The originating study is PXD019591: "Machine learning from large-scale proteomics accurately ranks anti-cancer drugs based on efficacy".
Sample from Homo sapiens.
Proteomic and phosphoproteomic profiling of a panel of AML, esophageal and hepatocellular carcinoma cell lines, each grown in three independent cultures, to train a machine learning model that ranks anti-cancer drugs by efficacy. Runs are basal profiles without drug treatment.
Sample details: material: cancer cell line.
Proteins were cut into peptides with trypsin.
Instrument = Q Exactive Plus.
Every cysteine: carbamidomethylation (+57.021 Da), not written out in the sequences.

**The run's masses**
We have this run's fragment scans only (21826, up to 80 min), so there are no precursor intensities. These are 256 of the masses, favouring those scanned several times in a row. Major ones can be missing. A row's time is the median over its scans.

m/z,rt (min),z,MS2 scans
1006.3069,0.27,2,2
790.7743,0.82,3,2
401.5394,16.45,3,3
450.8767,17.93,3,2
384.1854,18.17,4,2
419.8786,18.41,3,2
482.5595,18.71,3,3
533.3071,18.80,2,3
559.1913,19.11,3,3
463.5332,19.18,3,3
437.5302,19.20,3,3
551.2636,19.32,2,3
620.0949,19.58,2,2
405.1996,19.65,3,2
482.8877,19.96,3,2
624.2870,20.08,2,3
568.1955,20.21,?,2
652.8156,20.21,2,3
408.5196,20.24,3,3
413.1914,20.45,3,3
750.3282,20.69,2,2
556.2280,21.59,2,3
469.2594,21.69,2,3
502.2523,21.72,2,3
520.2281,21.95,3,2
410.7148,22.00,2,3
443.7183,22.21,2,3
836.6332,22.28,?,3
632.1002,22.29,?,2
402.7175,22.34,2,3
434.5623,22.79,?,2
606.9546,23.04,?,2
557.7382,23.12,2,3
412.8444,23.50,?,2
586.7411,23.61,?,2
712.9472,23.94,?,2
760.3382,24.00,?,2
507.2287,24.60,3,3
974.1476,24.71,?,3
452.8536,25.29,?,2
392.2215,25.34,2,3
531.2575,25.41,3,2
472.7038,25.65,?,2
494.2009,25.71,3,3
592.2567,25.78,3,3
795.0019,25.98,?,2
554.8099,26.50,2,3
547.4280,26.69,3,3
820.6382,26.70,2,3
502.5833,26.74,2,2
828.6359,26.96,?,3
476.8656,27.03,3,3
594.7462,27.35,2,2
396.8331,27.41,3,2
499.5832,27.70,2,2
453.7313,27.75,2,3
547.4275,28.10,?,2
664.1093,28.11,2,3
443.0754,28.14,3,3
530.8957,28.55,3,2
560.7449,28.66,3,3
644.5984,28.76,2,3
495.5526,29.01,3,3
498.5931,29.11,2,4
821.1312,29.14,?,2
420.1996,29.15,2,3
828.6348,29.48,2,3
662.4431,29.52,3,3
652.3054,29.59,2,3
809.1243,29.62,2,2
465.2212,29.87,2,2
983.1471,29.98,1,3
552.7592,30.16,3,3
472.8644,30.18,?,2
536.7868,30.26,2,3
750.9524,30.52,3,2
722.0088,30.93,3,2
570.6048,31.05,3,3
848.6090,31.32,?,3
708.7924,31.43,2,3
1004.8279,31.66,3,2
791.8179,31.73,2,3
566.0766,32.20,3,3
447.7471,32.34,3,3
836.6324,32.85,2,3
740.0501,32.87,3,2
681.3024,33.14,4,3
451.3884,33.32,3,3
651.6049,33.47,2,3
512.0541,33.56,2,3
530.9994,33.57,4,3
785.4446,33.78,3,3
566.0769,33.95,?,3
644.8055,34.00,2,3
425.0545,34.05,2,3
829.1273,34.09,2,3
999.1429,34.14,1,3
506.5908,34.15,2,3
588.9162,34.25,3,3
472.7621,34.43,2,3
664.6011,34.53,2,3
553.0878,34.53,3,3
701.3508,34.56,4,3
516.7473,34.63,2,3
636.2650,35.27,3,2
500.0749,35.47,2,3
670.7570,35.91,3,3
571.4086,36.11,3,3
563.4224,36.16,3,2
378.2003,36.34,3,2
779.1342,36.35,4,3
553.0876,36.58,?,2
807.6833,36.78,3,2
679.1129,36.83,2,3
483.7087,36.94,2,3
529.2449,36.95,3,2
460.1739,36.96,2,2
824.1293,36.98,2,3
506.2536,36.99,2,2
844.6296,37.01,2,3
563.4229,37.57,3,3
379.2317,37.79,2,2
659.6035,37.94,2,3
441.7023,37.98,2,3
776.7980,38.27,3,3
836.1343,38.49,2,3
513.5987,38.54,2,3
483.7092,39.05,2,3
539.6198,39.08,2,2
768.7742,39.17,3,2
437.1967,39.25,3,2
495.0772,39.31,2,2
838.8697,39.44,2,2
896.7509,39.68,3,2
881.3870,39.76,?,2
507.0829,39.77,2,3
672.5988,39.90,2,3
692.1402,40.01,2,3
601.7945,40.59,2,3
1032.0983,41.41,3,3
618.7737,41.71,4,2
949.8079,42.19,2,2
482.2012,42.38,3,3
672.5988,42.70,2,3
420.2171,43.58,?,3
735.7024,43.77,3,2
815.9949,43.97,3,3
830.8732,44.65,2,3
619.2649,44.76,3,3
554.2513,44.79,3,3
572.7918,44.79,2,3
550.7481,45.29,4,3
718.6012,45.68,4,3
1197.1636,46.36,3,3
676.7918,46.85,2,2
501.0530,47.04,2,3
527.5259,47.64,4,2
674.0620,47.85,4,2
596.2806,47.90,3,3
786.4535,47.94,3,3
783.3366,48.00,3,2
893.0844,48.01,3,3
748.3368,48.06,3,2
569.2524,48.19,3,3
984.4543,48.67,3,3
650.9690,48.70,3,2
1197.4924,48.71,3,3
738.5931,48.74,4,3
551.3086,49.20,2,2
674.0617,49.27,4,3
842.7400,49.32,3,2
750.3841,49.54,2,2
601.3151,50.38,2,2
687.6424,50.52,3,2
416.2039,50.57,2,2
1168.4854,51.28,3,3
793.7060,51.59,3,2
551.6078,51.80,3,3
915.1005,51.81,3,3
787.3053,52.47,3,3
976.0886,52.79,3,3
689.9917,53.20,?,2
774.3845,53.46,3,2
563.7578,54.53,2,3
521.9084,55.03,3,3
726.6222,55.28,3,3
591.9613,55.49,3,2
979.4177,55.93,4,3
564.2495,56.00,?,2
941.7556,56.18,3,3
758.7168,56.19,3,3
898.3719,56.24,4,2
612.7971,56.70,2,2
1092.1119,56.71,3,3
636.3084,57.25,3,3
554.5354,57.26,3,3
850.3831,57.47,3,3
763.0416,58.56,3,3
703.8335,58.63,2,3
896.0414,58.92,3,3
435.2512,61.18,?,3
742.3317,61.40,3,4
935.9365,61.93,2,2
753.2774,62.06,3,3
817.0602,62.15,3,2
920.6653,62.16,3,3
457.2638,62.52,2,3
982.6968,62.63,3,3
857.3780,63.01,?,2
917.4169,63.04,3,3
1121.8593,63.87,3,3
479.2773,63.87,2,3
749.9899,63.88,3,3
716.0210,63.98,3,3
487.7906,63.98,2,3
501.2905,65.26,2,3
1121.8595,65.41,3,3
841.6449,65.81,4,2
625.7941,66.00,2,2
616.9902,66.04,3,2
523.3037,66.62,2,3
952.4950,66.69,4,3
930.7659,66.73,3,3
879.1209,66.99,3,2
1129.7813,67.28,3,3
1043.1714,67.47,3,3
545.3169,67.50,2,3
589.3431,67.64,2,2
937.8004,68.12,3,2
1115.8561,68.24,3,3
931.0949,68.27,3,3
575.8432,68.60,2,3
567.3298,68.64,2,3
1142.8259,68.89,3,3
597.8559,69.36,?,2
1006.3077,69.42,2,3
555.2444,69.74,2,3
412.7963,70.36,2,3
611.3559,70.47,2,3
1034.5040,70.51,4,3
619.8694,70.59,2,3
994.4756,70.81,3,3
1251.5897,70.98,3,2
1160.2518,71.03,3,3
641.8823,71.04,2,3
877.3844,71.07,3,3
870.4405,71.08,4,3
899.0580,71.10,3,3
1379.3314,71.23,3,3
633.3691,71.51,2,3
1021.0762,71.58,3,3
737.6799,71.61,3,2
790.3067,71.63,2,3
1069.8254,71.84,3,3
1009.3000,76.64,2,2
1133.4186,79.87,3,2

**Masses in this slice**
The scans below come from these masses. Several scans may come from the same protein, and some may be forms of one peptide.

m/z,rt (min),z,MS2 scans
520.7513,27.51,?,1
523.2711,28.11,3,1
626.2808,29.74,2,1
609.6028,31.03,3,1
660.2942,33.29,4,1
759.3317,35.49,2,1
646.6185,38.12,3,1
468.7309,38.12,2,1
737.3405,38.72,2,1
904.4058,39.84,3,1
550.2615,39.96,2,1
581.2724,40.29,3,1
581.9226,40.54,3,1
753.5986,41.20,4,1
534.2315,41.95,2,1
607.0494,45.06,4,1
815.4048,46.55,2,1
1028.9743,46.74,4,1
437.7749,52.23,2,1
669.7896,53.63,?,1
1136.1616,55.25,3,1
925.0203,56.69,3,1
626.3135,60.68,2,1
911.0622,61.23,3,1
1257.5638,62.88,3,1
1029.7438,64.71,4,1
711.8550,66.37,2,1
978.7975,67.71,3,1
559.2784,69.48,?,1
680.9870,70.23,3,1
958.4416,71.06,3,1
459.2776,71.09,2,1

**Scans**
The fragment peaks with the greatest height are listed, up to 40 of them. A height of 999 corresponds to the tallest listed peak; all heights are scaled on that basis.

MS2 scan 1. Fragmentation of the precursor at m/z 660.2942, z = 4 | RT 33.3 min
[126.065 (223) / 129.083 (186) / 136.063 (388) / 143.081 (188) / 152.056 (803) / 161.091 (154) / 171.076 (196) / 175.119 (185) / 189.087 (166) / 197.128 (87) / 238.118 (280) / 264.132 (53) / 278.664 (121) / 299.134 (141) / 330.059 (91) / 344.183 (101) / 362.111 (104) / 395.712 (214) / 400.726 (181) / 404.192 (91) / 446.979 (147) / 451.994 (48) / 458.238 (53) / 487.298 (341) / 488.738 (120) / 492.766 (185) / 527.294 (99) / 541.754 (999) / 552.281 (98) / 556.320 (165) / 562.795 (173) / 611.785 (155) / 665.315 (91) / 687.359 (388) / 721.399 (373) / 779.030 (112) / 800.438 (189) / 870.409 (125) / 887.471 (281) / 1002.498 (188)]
Call: STQIENQHQGAQDTSDLMS[+79.9663]PSKR (0.90)
Peak annotations:
161.091,a2
171.076,b2-H2O
175.119,y1
189.087,b2
278.664,y5-H3PO4²⁺
299.134,b3-H2O
344.183,y6-H3PO4²⁺
400.726,y7-H3PO4²⁺
458.238,y8-H3PO4²⁺
487.298,y4
552.281,y10-H3PO4²⁺
556.320,y5-H3PO4
687.359,y6-H3PO4
800.438,y7-H3PO4
870.409,y16-H3PO4²⁺
1002.498,y9-H3PO4

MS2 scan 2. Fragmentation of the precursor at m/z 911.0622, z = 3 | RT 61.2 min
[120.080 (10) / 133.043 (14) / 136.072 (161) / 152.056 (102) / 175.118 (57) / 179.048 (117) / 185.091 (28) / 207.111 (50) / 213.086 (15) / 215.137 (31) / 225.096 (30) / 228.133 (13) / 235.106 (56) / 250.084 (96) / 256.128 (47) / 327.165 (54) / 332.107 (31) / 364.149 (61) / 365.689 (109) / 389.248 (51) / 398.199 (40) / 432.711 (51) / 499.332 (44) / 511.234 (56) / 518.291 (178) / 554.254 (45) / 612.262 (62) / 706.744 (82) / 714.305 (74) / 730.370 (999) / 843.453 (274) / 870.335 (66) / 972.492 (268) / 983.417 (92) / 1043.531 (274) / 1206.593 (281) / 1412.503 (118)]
Call: SHLSES[+79.9663]CSIESDIYAEIPDETLR (0.45); alternatively SHLSESCS[+79.9663]IESDIYAEIPDETLR (0.45); alternatively SHLSESCSIES[+79.9663]DIYAEIPDETLR (0.05)
The fragments leave the site open.
Peak annotations under the best match:
133.043,imm C(cam)
175.118,y1
185.091,int. PD-CO
207.111,int. YA-CO
213.086,int. PD
215.137,int. TL
225.096,b2
235.106,int. YA
332.107,int. ESD
364.149,int. YAE
365.689,y6²⁺
389.248,y3
518.291,y4
554.254,b5
714.305,b13-H3PO4²⁺
730.370,y6
843.453,y7
870.335,b8-H3PO4
972.492,y8
983.417,b9-H3PO4
1043.531,y9
1206.593,y10
1412.503,b12

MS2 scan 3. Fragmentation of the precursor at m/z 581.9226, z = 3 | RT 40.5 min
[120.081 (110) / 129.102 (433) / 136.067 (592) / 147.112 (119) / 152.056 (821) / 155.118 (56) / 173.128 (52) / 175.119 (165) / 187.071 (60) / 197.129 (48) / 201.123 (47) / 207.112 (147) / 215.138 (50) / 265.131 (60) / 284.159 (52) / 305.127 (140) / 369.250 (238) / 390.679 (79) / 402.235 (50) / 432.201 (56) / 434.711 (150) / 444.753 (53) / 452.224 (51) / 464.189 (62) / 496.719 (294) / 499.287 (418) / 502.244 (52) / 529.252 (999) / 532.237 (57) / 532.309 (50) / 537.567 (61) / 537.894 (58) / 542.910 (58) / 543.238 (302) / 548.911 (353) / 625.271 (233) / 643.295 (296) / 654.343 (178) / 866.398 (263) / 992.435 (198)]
Call: SLT[+79.9663]LDAAPDHNPPCR (0.75); alternatively S[+79.9663]LTLDAAPDHNPPCR (0.25)
The fragments leave the site open.
Peak annotations under the best match:
173.128,a2
175.119,y1
201.123,b2
265.131,y4²⁺
284.159,b3-H3PO4
390.679,y6²⁺
432.201,y3
464.189,int. PDHN
496.719,y8²⁺
502.244,b10-H3PO4²⁺
529.252,y4
532.237,y9²⁺
625.271,y11²⁺
643.295,y5
654.343,b7-H3PO4
992.435,y8

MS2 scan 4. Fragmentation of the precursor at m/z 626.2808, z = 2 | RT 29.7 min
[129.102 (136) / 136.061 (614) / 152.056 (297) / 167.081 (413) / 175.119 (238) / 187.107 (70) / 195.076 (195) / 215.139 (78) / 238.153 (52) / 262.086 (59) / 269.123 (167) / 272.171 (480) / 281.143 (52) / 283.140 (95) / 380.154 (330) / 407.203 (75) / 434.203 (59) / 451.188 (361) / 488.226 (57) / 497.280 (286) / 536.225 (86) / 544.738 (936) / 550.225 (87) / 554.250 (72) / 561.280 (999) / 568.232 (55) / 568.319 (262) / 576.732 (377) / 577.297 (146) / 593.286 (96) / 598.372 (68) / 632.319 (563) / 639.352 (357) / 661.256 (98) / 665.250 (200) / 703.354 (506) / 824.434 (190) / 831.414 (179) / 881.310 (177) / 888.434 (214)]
Call: VS[+79.9663]PGQAAPAM[+15.9949]AR (0.99)
Peak annotations:
175.119,y1
283.140,int. PGQ
497.280,y5-CH4SO
561.280,y5
568.232,y11-NH3²⁺
568.319,y6-CH4SO
577.297,prec-H3PO4²⁺
632.319,y6
639.352,y7-CH4SO
703.354,y7
824.434,y9-CH4SO
831.414,y8
888.434,y9

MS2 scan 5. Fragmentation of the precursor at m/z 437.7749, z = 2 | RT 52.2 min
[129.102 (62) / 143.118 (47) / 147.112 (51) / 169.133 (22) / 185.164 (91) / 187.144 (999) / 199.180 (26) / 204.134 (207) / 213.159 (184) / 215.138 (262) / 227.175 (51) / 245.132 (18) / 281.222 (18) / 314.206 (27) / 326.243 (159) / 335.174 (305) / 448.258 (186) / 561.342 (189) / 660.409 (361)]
Call: TLVLLMGK (0.99)
Peak annotations:
129.102,y1-H2O
147.112,y1
185.164,int. LV-CO
187.144,a2
199.180,int. LL-CO
204.134,y2
213.159,int. LV
215.138,b2
227.175,int. LL
245.132,int. LM
314.206,b3
326.243,int. LVL
335.174,y3
448.258,y4
561.342,y5
660.409,y6

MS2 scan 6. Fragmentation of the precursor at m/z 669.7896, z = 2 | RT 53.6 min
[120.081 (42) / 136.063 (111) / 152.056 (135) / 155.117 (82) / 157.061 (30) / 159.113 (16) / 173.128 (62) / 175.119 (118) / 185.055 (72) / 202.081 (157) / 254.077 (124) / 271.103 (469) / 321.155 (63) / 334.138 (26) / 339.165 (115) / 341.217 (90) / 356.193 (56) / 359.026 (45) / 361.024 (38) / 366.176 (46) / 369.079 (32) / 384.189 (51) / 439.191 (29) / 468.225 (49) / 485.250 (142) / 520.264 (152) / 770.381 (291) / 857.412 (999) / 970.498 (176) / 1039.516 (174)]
Call: SNS[+79.9663]ISVGEFYR (0.99)
Peak annotations:
120.081,imm F
175.119,y1
185.055,b2-NH3
202.081,b2
271.103,b3-H3PO4
321.155,y2-NH3
334.138,int. GEF
369.079,b3
384.189,b4-H3PO4
468.225,y3-NH3
485.250,y3
520.264,y9-H3PO4²⁺
770.381,y6
857.412,y7
970.498,y8
1039.516,y9-H3PO4

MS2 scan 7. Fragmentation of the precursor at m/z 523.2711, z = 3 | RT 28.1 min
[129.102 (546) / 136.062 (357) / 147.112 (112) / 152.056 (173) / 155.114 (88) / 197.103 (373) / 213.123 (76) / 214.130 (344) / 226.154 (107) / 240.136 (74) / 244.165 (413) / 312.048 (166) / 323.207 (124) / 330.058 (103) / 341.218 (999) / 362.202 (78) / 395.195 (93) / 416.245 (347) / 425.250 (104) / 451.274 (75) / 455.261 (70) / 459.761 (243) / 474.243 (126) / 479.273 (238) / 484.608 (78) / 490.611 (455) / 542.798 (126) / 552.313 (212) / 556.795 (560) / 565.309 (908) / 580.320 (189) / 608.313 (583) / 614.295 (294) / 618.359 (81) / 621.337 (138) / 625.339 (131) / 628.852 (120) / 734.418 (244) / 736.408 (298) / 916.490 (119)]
Call: GRPPAEKLS[+79.9663]PNPPK (0.99)
Peak annotations:
129.102,y1-H2O
147.112,y1
197.103,b2-NH3
214.130,b2
226.154,y2-H2O
244.165,y2
323.207,y3-H2O
341.218,y3
416.245,b8-H2O²⁺
425.250,b8²⁺
451.274,a5
455.261,y4
459.761,b9-H3PO4²⁺
479.273,b5
490.611,prec-H3PO4³⁺
552.313,y5
565.309,b11-H3PO4²⁺
580.320,y11-H3PO4²⁺
608.313,b6
614.295,b11²⁺
621.337,y6-H3PO4
628.852,y12-H3PO4²⁺
734.418,y7-H3PO4
736.408,b7

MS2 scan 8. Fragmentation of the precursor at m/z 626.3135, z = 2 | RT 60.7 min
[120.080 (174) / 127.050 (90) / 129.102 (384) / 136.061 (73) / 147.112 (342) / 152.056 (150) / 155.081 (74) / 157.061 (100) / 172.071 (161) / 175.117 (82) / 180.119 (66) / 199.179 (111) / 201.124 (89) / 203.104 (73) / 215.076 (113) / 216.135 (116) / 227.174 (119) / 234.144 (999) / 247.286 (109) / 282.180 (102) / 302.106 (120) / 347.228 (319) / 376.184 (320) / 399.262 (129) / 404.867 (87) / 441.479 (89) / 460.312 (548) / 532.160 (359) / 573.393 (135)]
Call: [+43.0058]-GNSDDFILISK (0.90)
Peak annotations:
120.080,imm F
129.102,y1-H2O
147.112,y1
199.179,int. IL-CO
201.124,int. IS
215.076,b2
216.135,y2-H2O
227.174,int. IL
234.144,y2
302.106,b3
347.228,y3
376.184,int. DFI
460.312,y4
532.160,b5
573.393,y5

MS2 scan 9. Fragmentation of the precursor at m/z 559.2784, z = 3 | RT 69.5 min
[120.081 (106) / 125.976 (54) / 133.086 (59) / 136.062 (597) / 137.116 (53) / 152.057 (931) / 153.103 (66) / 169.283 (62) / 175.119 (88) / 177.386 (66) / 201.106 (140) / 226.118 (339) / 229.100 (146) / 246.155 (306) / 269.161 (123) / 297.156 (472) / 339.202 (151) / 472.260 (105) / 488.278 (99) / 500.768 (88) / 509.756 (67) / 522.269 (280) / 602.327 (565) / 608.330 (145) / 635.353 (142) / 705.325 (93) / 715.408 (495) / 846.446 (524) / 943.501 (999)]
Call: NS[+79.9663]LPQIPMLNLEAR (0.99)
Peak annotations:
175.119,y1
201.106,int. PM-CO
226.118,int. PQ
229.100,int. PM
246.155,y2
297.156,b3-H3PO4
339.202,int. LPQ
472.260,y8²⁺
488.278,y4
522.269,b5-H3PO4
602.327,y5
635.353,b6-H3PO4
715.408,y6
846.446,y7
943.501,y8

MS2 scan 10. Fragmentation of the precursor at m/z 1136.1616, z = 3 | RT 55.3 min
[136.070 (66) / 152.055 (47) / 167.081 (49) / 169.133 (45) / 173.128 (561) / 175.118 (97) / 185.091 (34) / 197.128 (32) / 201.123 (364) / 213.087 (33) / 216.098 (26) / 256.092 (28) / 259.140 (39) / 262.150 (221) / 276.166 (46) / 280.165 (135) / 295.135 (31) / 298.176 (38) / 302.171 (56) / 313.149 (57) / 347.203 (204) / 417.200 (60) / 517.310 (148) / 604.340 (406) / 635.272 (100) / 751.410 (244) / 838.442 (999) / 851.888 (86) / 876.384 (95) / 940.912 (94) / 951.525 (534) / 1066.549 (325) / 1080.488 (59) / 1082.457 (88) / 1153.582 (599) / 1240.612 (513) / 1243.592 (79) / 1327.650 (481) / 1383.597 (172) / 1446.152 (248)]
Call: SLTDPSQESHTEAIS[+79.9663]DAETSSSDISFSGIATR (0.95)
Peak annotations:
167.081,int. PS-H2O
173.128,a2
175.118,y1
185.091,int. PS
201.123,b2
213.087,int. DP
216.098,int. SQ
259.140,y2-NH3
276.166,y2
302.171,b3
313.149,int. PSQ
347.203,y3
417.200,b4
517.310,y5
604.340,y6
751.410,y7
838.442,y8
876.384,b17-H3PO4²⁺
940.912,b18-H3PO4²⁺
951.525,y9
1066.549,y10
1153.582,y11
1240.612,y12
1327.650,y13
1383.597,b13

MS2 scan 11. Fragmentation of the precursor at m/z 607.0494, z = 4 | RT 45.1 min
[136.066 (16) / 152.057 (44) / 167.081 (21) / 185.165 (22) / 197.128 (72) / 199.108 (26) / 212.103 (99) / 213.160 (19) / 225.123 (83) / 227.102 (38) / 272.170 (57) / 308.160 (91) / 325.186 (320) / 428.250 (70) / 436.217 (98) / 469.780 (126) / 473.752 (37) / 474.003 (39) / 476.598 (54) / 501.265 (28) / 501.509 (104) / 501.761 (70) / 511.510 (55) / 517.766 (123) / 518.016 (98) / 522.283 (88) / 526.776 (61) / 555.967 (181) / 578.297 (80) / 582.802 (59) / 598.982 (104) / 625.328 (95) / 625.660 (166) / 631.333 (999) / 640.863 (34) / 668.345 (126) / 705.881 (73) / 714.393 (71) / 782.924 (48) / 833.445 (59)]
Call: [-17.0265]-QLT[+79.9663]QPETHFGREPAAAISRPR (0.98)
Peak annotations:
197.128,a2
199.108,int. PE-CO
225.123,b2
227.102,int. PE
272.170,y2
308.160,b3-H3PO4
436.217,b4-H3PO4
469.780,y9²⁺
476.598,y13³⁺
522.283,y14³⁺
555.967,y15³⁺
598.982,y16³⁺
631.333,y17³⁺
640.863,y12²⁺
705.881,y13-NH3²⁺
714.393,y13²⁺
782.924,y14²⁺
833.445,y15²⁺

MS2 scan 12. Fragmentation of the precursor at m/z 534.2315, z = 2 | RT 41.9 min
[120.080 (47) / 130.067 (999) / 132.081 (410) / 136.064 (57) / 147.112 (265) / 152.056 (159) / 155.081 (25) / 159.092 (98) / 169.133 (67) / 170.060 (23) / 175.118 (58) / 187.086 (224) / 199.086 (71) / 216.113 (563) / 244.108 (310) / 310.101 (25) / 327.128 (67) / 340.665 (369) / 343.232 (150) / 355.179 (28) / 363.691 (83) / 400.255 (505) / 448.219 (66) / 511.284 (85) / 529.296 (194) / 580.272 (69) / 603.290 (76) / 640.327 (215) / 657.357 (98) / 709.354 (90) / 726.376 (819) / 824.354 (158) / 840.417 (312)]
Call: GWS[+79.9663]QEGPVK (0.99)
Peak annotations:
147.112,y1
155.081,int. GP
159.092,imm W
216.113,a2
244.108,b2
343.232,y3
363.691,y7-H3PO4²⁺
400.255,y4
511.284,y5-H2O
529.296,y5
640.327,y6-NH3
657.357,y6
726.376,y7-H3PO4
824.354,y7

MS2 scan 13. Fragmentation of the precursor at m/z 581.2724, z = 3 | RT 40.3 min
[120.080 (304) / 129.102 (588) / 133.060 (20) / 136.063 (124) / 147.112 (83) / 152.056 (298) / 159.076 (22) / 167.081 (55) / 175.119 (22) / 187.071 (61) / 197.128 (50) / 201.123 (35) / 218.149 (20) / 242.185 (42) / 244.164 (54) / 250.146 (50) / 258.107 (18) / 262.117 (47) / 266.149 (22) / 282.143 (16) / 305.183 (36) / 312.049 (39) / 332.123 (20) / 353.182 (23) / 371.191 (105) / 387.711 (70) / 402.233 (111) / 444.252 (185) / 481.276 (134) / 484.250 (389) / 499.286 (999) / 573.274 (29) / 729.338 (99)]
Call: LKGEATVS[+79.9663]FDDPPSAK (0.55); alternatively LKGEAT[+79.9663]VSFDDPPSAK (0.45)
The fragments leave the site open.
Peak annotations under the best match:
120.080,imm F
129.102,y1-H2O
147.112,y1
159.076,int. SA
187.071,int. GE
201.123,y2-NH3
218.149,y2
242.185,b2
250.146,b5²⁺
258.107,int. GEA
282.143,int. PPS
305.183,y3
353.182,int. PPSA
402.233,y4
481.276,b5-H2O
499.286,b5
573.274,b11-H3PO4²⁺
729.338,y7

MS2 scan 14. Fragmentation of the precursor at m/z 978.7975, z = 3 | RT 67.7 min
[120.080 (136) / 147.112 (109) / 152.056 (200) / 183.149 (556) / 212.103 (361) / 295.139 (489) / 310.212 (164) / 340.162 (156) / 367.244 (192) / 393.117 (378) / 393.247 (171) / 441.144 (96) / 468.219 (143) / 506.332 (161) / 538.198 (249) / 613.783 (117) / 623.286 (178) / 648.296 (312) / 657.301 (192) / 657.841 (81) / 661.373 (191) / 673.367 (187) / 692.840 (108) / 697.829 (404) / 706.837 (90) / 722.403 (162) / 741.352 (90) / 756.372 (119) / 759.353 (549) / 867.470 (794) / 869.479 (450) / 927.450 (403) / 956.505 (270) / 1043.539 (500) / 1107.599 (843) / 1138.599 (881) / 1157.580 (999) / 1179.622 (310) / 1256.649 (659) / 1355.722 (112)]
Call: S[+79.9663]VPNT[+79.9663]PLRPNQQSVVNSSFSELFVK (0.99)
Peak annotations:
120.080,imm F
147.112,y1
212.103,int. PN
340.162,int. PNQ
367.244,int. PLR
393.117,int. PNT[+79.9663]
393.247,y3
468.219,int. PNQQ
506.332,y4
697.829,b12-H3PO4²⁺
722.403,y6
741.352,b13-H3PO4²⁺
759.353,int. PNT[+79.9663]PLR
869.479,y7
927.450,b8-H3PO4
956.505,y8
1043.539,y9
1138.599,y20²⁺
1157.580,y10
1256.649,y11
1355.722,y12

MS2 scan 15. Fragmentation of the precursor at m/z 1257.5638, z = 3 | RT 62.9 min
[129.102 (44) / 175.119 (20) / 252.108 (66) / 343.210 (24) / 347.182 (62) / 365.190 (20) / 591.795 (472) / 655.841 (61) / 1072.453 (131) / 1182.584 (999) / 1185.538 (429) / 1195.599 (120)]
Call: HNLFEDNMALPSES[+79.9663]VS[+79.9663]SLTDLKPPTGSNQASPAR (0.05); alternatively HNLFEDNMALPSES[+79.9663]VSS[+79.9663]LTDLKPPTGSNQASPAR (0.05); alternatively HNLFEDNMALPS[+79.9663]ES[+79.9663]VSSLTDLKPPTGSNQASPAR (0.05); alternatively HNLFEDNMALPS[+79.9663]ESVS[+79.9663]SLTDLKPPTGSNQASPAR (0.05)
The fragments leave the site open.
Peak annotations under the best match:
175.119,y1
252.108,b2
343.210,y3
347.182,b3-H2O
365.190,b3
591.795,y12²⁺
655.841,y13²⁺
1072.453,b9
1182.584,y12
1185.538,b10

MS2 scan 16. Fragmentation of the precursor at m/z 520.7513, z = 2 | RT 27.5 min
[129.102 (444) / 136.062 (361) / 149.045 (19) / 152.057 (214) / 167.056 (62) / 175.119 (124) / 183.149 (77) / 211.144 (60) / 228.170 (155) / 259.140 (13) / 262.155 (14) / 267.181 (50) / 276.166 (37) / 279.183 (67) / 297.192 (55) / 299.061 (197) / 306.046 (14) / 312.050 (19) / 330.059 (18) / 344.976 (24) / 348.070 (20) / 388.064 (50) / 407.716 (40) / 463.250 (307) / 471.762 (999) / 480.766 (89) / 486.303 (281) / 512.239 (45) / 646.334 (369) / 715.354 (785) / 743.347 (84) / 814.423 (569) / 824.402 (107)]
Call: KVS[+79.9663]CPLTR (0.99)
Peak annotations:
175.119,y1
211.144,b2-NH3
228.170,b2
259.140,y2-NH3
276.166,y2
297.192,b3-H3PO4
407.716,y7-H3PO4²⁺
471.762,prec-H3PO4²⁺
486.303,y4
512.239,prec-NH3²⁺
646.334,y5
715.354,y6-H3PO4
814.423,y7-H3PO4

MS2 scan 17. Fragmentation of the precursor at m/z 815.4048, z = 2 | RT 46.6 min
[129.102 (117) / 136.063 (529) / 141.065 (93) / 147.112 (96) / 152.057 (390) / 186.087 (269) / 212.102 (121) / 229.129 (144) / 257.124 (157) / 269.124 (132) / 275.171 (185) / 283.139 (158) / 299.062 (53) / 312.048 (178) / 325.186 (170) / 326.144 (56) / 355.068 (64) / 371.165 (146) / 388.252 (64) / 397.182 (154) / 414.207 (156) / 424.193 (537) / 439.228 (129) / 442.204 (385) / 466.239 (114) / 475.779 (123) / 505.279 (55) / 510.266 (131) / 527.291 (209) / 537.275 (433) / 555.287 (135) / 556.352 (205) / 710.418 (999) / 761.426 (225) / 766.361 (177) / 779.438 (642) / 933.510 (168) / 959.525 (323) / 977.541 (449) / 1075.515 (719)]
Call: GGAAGGALPTS[+79.9663]PGPALGAK (0.98)
Peak annotations:
129.102,y1-H2O
147.112,y1
186.087,b3
229.129,a4
257.124,b4
275.171,y3
371.165,b6
388.252,y4
414.207,a7
424.193,b7-H2O
442.204,b7
527.291,a8
537.275,b8-H2O
555.287,b8
710.418,y8
779.438,y9-H3PO4
977.541,y11-H3PO4
1075.515,y11

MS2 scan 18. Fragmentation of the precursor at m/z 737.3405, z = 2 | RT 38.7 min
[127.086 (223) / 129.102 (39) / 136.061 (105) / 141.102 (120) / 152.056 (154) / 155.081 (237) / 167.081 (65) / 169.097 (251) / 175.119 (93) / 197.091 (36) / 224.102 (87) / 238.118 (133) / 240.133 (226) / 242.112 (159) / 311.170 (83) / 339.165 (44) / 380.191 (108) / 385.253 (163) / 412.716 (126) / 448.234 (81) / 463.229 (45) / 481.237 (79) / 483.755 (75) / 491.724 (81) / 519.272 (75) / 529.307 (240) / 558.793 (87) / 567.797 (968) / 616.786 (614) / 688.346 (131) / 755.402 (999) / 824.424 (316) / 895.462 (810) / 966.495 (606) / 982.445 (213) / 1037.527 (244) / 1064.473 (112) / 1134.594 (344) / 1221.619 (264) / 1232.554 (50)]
Call: GPSPAAAS[+79.9663]PEGSPLR (0.99)
Peak annotations:
127.086,a2
141.102,int. PA-CO
155.081,b2
169.097,int. PA
175.119,y1
224.102,b3-H2O
240.133,int. PAA
242.112,b3
311.170,a4
339.165,b4
385.253,y3
412.716,y8-H3PO4²⁺
448.234,y9-H3PO4²⁺
463.229,b6-H2O
481.237,b6
483.755,y10-H3PO4²⁺
519.272,y11-H3PO4²⁺
529.307,y5
567.797,y12-H3PO4²⁺
616.786,y12²⁺
688.346,prec-H3PO4²⁺
755.402,y7
824.424,y8-H3PO4
895.462,y9-H3PO4
966.495,y10-H3PO4
1037.527,y11-H3PO4
1064.473,y10
1134.594,y12-H3PO4
1221.619,y13-H3PO4
1232.554,y12

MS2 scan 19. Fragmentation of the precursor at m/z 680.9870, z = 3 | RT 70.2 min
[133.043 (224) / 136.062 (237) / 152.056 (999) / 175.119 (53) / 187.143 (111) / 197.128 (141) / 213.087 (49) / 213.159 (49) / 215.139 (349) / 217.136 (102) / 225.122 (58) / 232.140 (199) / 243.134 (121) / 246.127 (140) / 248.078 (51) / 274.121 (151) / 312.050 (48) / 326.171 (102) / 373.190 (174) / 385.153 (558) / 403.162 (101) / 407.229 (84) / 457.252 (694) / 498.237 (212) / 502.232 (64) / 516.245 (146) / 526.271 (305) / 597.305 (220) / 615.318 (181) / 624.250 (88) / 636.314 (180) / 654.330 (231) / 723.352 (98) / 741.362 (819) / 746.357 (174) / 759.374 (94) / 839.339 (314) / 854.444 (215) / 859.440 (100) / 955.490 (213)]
Call: AGAPTQY[+79.9663]PPGRGGPPPPMGR (0.25); alternatively TTSSVKSPS[+79.9663]MSLTGHSTPR (0.15); alternatively AGAPT[+79.9663]QYPPGRGGPPPPMGR (0.10)
Peak annotations under the best match:
175.119,y1
232.140,y2
526.271,b6
654.330,y6

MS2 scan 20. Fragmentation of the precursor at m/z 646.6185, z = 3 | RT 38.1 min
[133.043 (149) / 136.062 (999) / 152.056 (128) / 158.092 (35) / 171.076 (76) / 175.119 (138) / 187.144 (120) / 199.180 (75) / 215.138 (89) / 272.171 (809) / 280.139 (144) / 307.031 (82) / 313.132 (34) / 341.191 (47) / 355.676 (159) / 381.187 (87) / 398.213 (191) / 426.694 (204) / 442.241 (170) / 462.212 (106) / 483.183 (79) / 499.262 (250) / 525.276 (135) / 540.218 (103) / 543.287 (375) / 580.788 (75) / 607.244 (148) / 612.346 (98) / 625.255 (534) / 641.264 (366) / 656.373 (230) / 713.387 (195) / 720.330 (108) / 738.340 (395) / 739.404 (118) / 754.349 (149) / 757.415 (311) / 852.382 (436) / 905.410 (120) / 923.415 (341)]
Call: AAHTEDINACTLTTS[+79.9663]PR (0.98)
Peak annotations:
133.043,imm C(cam)
158.092,y1-NH3
175.119,y1
187.144,int. TL-CO
215.138,int. TL
272.171,y2
280.139,b3
313.132,b6²⁺
341.191,y3-H3PO4
381.187,b4
426.694,b8²⁺
442.241,y4-H3PO4
462.212,b9²⁺
483.183,int. HTED
540.218,y4
543.287,y5-H3PO4
607.244,b6-H2O
625.255,b6
641.264,y5
656.373,y6-H3PO4
720.330,b7-H2O
738.340,b7
754.349,y6
757.415,y7-H3PO4
852.382,b8
905.410,b9-H2O
923.415,b9

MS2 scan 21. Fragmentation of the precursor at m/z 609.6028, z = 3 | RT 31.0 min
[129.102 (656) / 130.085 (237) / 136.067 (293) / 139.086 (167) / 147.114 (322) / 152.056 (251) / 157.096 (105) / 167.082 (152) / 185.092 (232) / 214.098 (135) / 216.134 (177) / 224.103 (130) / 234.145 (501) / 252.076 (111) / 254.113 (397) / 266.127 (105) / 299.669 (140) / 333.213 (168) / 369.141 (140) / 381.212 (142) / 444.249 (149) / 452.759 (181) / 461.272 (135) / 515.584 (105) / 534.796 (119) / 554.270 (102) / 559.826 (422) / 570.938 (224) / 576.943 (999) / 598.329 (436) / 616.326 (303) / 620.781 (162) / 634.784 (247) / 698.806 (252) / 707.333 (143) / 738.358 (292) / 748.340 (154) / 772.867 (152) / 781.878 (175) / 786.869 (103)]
Call: S[+79.9663]PSDEYKDNLHQVSK (0.55); alternatively SPS[+79.9663]DEYKDNLHQVSK (0.40)
The fragments leave the site open.
Peak annotations under the best match:
129.102,y1-H2O
130.085,y1-NH3
147.114,y1
157.096,int. PS-CO
167.082,b2-H3PO4
185.092,int. PS
216.134,y2-H2O
234.145,y2
254.113,b3-H3PO4
266.127,int. HQ
299.669,y5²⁺
333.213,y3
369.141,b4-H3PO4
444.249,y4-NH3
461.272,y4
534.796,y9²⁺
576.943,prec-H3PO4³⁺
598.329,y5
616.326,y10²⁺
634.784,b11-H3PO4²⁺
698.806,b12-H3PO4²⁺
738.358,y12²⁺
748.340,b13-H3PO4²⁺
772.867,y13-H2O²⁺
781.878,y13²⁺

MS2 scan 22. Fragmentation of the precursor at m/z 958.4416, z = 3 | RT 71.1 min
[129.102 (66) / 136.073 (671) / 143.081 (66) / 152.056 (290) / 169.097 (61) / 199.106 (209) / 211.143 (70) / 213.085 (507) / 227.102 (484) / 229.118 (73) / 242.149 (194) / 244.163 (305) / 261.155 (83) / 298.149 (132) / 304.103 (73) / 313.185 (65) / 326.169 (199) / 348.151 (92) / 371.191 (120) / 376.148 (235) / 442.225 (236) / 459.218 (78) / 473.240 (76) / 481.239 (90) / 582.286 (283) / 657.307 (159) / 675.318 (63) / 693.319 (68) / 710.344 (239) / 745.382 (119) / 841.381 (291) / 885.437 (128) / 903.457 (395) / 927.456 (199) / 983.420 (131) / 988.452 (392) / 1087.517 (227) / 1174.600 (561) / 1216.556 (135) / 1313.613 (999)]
Call: QLAYS[+79.9663]TVGTPDYIAPEVFMQTGYNK (0.50); alternatively QLAYST[+79.9663]VGTPDYIAPEVFMQTGYNK (0.20); alternatively QLAYSTVGT[+79.9663]PDYIAPEVFMQTGYNK (0.15); alternatively QLAYSTVGTPDY[+79.9663]IAPEVFMQTGYNK (0.05)
The fragments leave the site open.
Peak annotations under the best match:
129.102,y1-H2O
136.073,imm Y
169.097,int. AP
199.106,int. TP
213.085,int. PD
227.102,int. PE
229.118,int. EV
242.149,b2
261.155,y2
313.185,b3
326.169,int. PEV
376.148,int. PDY
459.218,b4-NH3
473.240,int. PEVF
481.239,y4
582.286,y5
657.307,y11²⁺
693.319,y6-NH3
710.344,y6
745.382,b7-H3PO4
841.381,y7
903.457,b9-H3PO4
983.420,b9-H2O
988.452,y8
1087.517,y9
1216.556,y10
1313.613,y11

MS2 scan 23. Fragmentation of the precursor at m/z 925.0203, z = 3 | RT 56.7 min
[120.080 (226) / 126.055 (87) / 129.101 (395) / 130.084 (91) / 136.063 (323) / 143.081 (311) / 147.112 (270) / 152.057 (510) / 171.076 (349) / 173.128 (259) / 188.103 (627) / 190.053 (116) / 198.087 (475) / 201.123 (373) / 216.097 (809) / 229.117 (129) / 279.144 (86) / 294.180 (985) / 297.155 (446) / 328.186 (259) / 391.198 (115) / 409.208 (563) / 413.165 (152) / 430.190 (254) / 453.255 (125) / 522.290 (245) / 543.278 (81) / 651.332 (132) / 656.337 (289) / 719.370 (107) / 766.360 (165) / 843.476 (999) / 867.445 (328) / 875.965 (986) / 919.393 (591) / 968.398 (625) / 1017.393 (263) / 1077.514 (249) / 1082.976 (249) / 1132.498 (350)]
Call: NTVDLVTTCHIHS[+79.9663]S[+79.9663]S[+79.9663]DDEIDFK (0.30); alternatively NTVDLVT[+79.9663]TCHIHS[+79.9663]S[+79.9663]SDDEIDFK (0.20); alternatively NTVDLVT[+79.9663]TCHIHS[+79.9663]SS[+79.9663]DDEIDFK (0.10); alternatively NTVDLVTT[+79.9663]CHIHS[+79.9663]S[+79.9663]SDDEIDFK (0.10)
The fragments leave the site open.
Peak annotations under the best match:
120.080,imm F
129.101,y1-H2O
130.084,y1-NH3
147.112,y1
173.128,int. TV-CO
188.103,a2
198.087,b2-H2O
201.123,int. TV
216.097,b2
229.117,int. DL
294.180,y2
297.155,b3-H2O
328.186,int. VDL
391.198,y3-H2O
409.208,y3
413.165,b4-NH3
430.190,b4
522.290,y4
543.278,b5
651.332,y5
766.360,y6

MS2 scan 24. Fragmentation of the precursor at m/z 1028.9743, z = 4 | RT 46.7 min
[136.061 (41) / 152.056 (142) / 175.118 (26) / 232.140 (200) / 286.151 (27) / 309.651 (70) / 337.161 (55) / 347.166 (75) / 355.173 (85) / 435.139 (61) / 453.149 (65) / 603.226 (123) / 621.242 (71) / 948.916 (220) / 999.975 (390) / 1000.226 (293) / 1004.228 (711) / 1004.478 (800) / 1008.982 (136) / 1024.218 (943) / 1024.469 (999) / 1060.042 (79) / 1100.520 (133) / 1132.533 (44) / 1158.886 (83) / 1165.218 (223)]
Call: ERS[+79.9663]PAPPPPAVFPAARPEPGDGLSSPAGGSYETGDRDDGR (0.60)
Peak annotations:
175.118,y1
232.140,y2
286.151,b2
309.651,y5²⁺
347.166,y3
355.173,b3-H3PO4
435.139,b3-H2O
453.149,b3
603.226,b5-H2O
621.242,b5
948.916,y19²⁺
1004.478,prec-H3PO4⁴⁺
1024.469,prec-H2O⁴⁺
1060.042,b21-H3PO4²⁺
1100.520,b21-NH3²⁺
1132.533,y34³⁺

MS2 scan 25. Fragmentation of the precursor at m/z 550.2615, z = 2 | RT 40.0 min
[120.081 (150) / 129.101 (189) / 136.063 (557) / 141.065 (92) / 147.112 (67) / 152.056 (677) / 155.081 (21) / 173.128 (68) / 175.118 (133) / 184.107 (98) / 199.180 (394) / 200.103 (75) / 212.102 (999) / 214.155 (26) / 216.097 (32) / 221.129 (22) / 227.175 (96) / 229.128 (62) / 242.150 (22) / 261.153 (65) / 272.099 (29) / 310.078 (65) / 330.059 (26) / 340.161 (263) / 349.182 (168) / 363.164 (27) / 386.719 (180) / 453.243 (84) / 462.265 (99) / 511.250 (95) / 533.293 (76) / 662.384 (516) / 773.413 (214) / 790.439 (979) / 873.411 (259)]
Call: S[+79.9663]AAQLSLSSR (0.99)
Peak annotations:
141.065,b2-H3PO4
175.118,y1
200.103,int. AQ
212.102,b3-H3PO4
214.155,int. QL-CO
242.150,int. QL
310.078,b3
340.161,b4-H3PO4
349.182,y3
386.719,y7-H2O²⁺
453.243,b5-H3PO4
462.265,y4
662.384,y6
773.413,y7-NH3
790.439,y7

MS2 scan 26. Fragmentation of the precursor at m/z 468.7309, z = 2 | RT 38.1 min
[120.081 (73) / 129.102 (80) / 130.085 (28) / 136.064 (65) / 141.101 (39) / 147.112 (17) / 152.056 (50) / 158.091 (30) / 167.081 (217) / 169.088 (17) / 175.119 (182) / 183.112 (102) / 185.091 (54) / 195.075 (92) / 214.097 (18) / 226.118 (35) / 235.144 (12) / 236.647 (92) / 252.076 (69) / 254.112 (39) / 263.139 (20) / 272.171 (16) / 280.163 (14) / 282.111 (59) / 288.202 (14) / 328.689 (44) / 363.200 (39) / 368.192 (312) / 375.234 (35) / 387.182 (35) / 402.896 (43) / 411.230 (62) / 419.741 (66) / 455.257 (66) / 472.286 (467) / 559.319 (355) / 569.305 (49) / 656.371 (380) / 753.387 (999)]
Call: LS[+79.9663]PSPSLR (0.99)
Peak annotations:
158.091,y1-NH3
167.081,int. PS-H2O
175.119,y1
183.112,b2-H3PO4
185.091,int. PS
236.647,y4²⁺
280.163,y5²⁺
288.202,y2
328.689,y6²⁺
363.200,y7-H3PO4²⁺
375.234,y3
419.741,prec-H3PO4²⁺
455.257,y4-NH3
472.286,y4
559.319,y5
656.371,y6

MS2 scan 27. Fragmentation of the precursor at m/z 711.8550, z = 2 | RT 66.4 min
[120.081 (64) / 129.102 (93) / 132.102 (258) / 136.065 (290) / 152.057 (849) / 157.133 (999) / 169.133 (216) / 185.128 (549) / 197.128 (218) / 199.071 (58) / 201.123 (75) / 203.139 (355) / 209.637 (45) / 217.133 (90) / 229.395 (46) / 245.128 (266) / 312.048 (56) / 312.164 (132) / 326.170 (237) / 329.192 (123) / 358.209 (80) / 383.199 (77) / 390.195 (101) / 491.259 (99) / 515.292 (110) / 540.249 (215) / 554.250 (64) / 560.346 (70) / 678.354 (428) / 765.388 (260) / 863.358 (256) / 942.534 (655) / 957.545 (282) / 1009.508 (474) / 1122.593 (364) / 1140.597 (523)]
Call: ALES[+79.9663]PERPFLAI (0.99)
Peak annotations:
120.081,imm F
132.102,y1
157.133,a2
185.128,b2
203.139,y2
217.133,int. PF-CO
245.128,int. PF
358.209,int. PFL
383.199,b4-H3PO4
554.250,b9²⁺
560.346,y5
765.388,b7-H3PO4
863.358,b7
942.534,y8
1009.508,b9-H3PO4
1122.593,b10-H3PO4
1140.597,y10-H3PO4

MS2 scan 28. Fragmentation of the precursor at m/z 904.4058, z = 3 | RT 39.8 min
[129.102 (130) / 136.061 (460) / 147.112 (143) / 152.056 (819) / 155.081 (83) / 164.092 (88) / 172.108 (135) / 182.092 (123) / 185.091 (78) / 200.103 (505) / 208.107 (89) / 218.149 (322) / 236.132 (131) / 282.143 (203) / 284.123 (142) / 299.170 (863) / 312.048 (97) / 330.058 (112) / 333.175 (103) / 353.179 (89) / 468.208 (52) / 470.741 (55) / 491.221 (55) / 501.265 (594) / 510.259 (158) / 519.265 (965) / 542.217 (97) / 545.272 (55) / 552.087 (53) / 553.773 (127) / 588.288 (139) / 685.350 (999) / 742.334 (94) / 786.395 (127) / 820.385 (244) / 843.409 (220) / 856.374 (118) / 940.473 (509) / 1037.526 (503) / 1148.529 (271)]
Call: QAVPSGSSGSLSTSSSSS[+79.9663]PPGTPSPADAK (0.35); alternatively QAVPSGS[+79.9663]SGSLSTSSSSSPPGTPSPADAK (0.10); alternatively QAVPSGSS[+79.9663]GSLSTSSSSSPPGTPSPADAK (0.05); alternatively QAVPSGSSGS[+79.9663]LSTSSSSSPPGTPSPADAK (0.05)
The fragments leave the site open.
Peak annotations under the best match:
129.102,y1-H2O
147.112,y1
155.081,int. PG
172.108,a2
182.092,b2-H2O
185.091,int. PS
200.103,b2
218.149,y2
282.143,b3-NH3
284.123,int. PAD
299.170,b3
333.175,y3
353.179,int. PPGT
468.208,int. PSPAD
470.741,y10²⁺
501.265,y5
510.259,y11-H2O²⁺
519.265,y11²⁺
553.773,y12-H3PO4²⁺
685.350,y7
786.395,y8
843.409,y9
940.473,y10
1037.526,y11

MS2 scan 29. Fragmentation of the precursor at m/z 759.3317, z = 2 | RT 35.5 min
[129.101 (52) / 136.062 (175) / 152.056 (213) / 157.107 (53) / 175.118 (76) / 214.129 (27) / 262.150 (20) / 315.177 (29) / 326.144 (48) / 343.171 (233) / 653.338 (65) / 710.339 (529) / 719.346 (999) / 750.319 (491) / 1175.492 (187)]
Call: RGEPNVSY[+79.9663]ICSR (0.50); alternatively RGEPNVS[+79.9663]YICSR (0.30); alternatively RGEPNVSYICS[+79.9663]R (0.10)
The fragments leave the site open.
Peak annotations under the best match:
157.107,y1-H2O
175.118,y1
214.129,b2
262.150,y2
315.177,a3
326.144,b3-NH3
343.171,b3
653.338,b6
710.339,prec-H3PO4²⁺
750.319,prec-H2O²⁺
1175.492,y9

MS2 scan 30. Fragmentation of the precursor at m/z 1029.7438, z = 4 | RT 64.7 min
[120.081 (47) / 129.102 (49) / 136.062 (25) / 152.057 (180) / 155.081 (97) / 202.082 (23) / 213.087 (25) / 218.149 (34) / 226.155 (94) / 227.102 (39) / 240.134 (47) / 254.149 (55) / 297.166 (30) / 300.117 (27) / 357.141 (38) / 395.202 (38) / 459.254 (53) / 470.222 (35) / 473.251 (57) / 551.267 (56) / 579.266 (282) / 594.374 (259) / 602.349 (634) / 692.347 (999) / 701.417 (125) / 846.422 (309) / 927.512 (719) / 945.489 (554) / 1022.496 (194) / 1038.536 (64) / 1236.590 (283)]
Call: RAS[+79.9663]AILPGVLGSETLSNEVFQES[+79.9663]EEEKQPEVPSSLAK (0.50); alternatively RAS[+79.9663]AILPGVLGSETLS[+79.9663]NEVFQESEEEKQPEVPSSLAK (0.15); alternatively RAS[+79.9663]AILPGVLGS[+79.9663]ETLSNEVFQESEEEKQPEVPSSLAK (0.15); alternatively RAS[+79.9663]AILPGVLGSET[+79.9663]LSNEVFQESEEEKQPEVPSSLAK (0.10)
The fragments leave the site open.
Peak annotations under the best match:
120.081,imm F
129.102,y1-H2O
155.081,int. PG
202.082,int. SN
218.149,y2
227.102,int. PE
254.149,int. PGV
297.166,b3-H3PO4
395.202,b7²⁺
473.251,b9²⁺
551.267,a5
579.266,b5
594.374,b6-H3PO4
602.349,y6
692.347,b6
701.417,y7
846.422,b8
927.512,y9
945.489,b9
1022.496,y18-H3PO4²⁺
1038.536,y10-NH3

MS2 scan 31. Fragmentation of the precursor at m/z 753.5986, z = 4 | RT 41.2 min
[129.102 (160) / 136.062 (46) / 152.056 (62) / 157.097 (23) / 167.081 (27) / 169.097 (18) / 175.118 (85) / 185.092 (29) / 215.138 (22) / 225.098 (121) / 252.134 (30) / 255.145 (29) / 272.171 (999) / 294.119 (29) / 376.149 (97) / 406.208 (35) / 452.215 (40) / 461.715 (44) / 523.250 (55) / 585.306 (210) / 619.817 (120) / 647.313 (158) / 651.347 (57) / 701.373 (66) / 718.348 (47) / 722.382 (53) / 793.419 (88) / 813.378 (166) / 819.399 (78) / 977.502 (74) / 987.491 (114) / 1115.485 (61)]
Call: AAKPGPAEAPSPTASPSGDAS[+79.9663]PPATAPYDPR (0.40); alternatively AAKPGPAEAPSPTAS[+79.9663]PSGDASPPATAPYDPR (0.35); alternatively AAKPGPAEAPSPTASPS[+79.9663]GDASPPATAPYDPR (0.05)
The fragments leave the site open.
Peak annotations under the best match:
157.097,int. PS-CO
167.081,int. PS-H2O
169.097,int. PA
175.118,y1
185.092,int. PS
252.134,int. PGP
255.145,y2-NH3
272.171,y2
376.149,int. PYD
452.215,int. PGPAE
523.250,int. PGPAEA
647.313,y5
718.348,y6
722.382,b8
793.419,b9
819.399,y7
977.502,b11
987.491,y9

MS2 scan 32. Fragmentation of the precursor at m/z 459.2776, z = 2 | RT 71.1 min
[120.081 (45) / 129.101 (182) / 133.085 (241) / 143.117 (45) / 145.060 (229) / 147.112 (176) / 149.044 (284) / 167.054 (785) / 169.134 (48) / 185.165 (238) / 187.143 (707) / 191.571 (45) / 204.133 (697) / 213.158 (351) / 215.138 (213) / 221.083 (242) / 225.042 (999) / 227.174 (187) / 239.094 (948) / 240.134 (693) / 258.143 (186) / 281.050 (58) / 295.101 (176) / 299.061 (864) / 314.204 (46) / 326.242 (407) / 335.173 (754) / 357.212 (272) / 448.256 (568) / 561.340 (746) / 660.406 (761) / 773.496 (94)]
Relative to scan 5, the neutral mass is about 43.01 Da heavier. Shared peaks include scan 5's y1, y2, y3, y4, y5 and y6. Moved by the same mass: scan 5's b2 to 258.143, b3 to 357.212.
Call: [+43.0058]-TLVLLMGK (0.90)
Peak annotations:
129.101,y1-H2O
145.060,b1
147.112,y1
185.165,int. LV-CO
204.133,y2
213.158,int. LV
227.174,int. LL
240.134,b2-H2O
258.143,b2
326.242,int. LVL
335.173,y3
357.212,b3
448.256,y4
561.340,y5
660.406,y6
773.496,y7

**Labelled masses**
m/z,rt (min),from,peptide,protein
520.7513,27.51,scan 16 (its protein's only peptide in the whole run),KVS[+79.9663]CPLTR,FCHO1 (rests on one peptide)
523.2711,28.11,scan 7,GRPPAEKLS[+79.9663]PNPPK,SMARCA2
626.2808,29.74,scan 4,VS[+79.9663]PGQAAPAM[+15.9949]AR,TONSL
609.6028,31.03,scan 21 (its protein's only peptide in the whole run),S[+79.9663]PSDEYKDNLHQVSK (site uncertain),MRTO4 (rests on one peptide)
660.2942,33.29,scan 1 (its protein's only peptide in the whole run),STQIENQHQGAQDTSDLMS[+79.9663]PSKR,INTS10 (rests on one peptide)
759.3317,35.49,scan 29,RGEPNVSY[+79.9663]ICSR (site uncertain),GSK3B (or a close relative)
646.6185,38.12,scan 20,AAHTEDINACTLTTS[+79.9663]PR,RAF1
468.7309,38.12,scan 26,LS[+79.9663]PSPSLR,ZC3H13
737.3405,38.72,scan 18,GPSPAAAS[+79.9663]PEGSPLR,GMIP
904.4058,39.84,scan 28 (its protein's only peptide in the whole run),QAVPSGSSGSLSTSSSSS[+79.9663]PPGTPSPADAK (only a guess),"CEBPB, if the peptide is right (rests on one peptide)"
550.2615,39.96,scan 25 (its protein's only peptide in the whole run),S[+79.9663]AAQLSLSSR,PTGES2 (rests on one peptide)
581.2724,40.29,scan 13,LKGEATVS[+79.9663]FDDPPSAK (site uncertain),FUS
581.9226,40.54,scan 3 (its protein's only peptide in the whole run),SLT[+79.9663]LDAAPDHNPPCR (site uncertain),NBR1 (rests on one peptide)
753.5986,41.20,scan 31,AAKPGPAEAPSPTASPSGDAS[+79.9663]PPATAPYDPR (site uncertain),ZC3H4
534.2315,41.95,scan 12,GWS[+79.9663]QEGPVK,TNKS1BP1
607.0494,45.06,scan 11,[-17.0265]-QLT[+79.9663]QPETHFGREPAAAISRPR,DBNL
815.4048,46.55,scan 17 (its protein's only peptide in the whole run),GGAAGGALPTS[+79.9663]PGPALGAK,PLCL2 (rests on one peptide)
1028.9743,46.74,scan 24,ERS[+79.9663]PAPPPPAVFPAARPEPGDGLSSPAGGSYETGDRDDGR (uncertain),"MEF2D, if the peptide is right"
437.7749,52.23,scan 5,TLVLLMGK,PFN1
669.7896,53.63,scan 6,SNS[+79.9663]ISVGEFYR,LRRK2
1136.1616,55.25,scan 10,SLTDPSQESHTEAIS[+79.9663]DAETSSSDISFSGIATR,DNTTIP2
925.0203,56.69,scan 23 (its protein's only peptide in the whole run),NTVDLVTTCHIHS[+79.9663]S[+79.9663]S[+79.9663]DDEIDFK (only a guess),"PPP6R3, if the peptide is right (rests on one peptide)"
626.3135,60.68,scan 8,[+43.0058]-GNSDDFILISK,TBC1D5
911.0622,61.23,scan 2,SHLSES[+79.9663]CSIESDIYAEIPDETLR (site uncertain),PTK2B
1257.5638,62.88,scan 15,HNLFEDNMALPSES[+79.9663]VS[+79.9663]SLTDLKPPTGSNQASPAR (only a guess),"NIBAN1, if the peptide is right"
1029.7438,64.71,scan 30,RAS[+79.9663]AILPGVLGSETLSNEVFQES[+79.9663]EEEKQPEVPSSLAK (site uncertain),NIBAN1
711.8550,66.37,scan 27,ALES[+79.9663]PERPFLAI,PGK1
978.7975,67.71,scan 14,S[+79.9663]VPNT[+79.9663]PLRPNQQSVVNSSFSELFVK,TRIP11
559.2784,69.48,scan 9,NS[+79.9663]LPQIPMLNLEAR,PTK2B
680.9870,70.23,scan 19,AGAPTQY[+79.9663]PPGRGGPPPPMGR (only a guess),"SNRPB, if the peptide is right"
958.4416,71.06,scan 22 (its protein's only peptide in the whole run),QLAYS[+79.9663]TVGTPDYIAPEVFMQTGYNK (site uncertain),STK38L (rests on one peptide)
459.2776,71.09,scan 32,[+43.0058]-TLVLLMGK,PFN1

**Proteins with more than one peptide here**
- Scans 2 and 9: 2 peptides of Protein-tyrosine kinase 2-beta (PTK2B, Q14289). These scans cover residues 374-387 and 389-411 of its 1009 residues.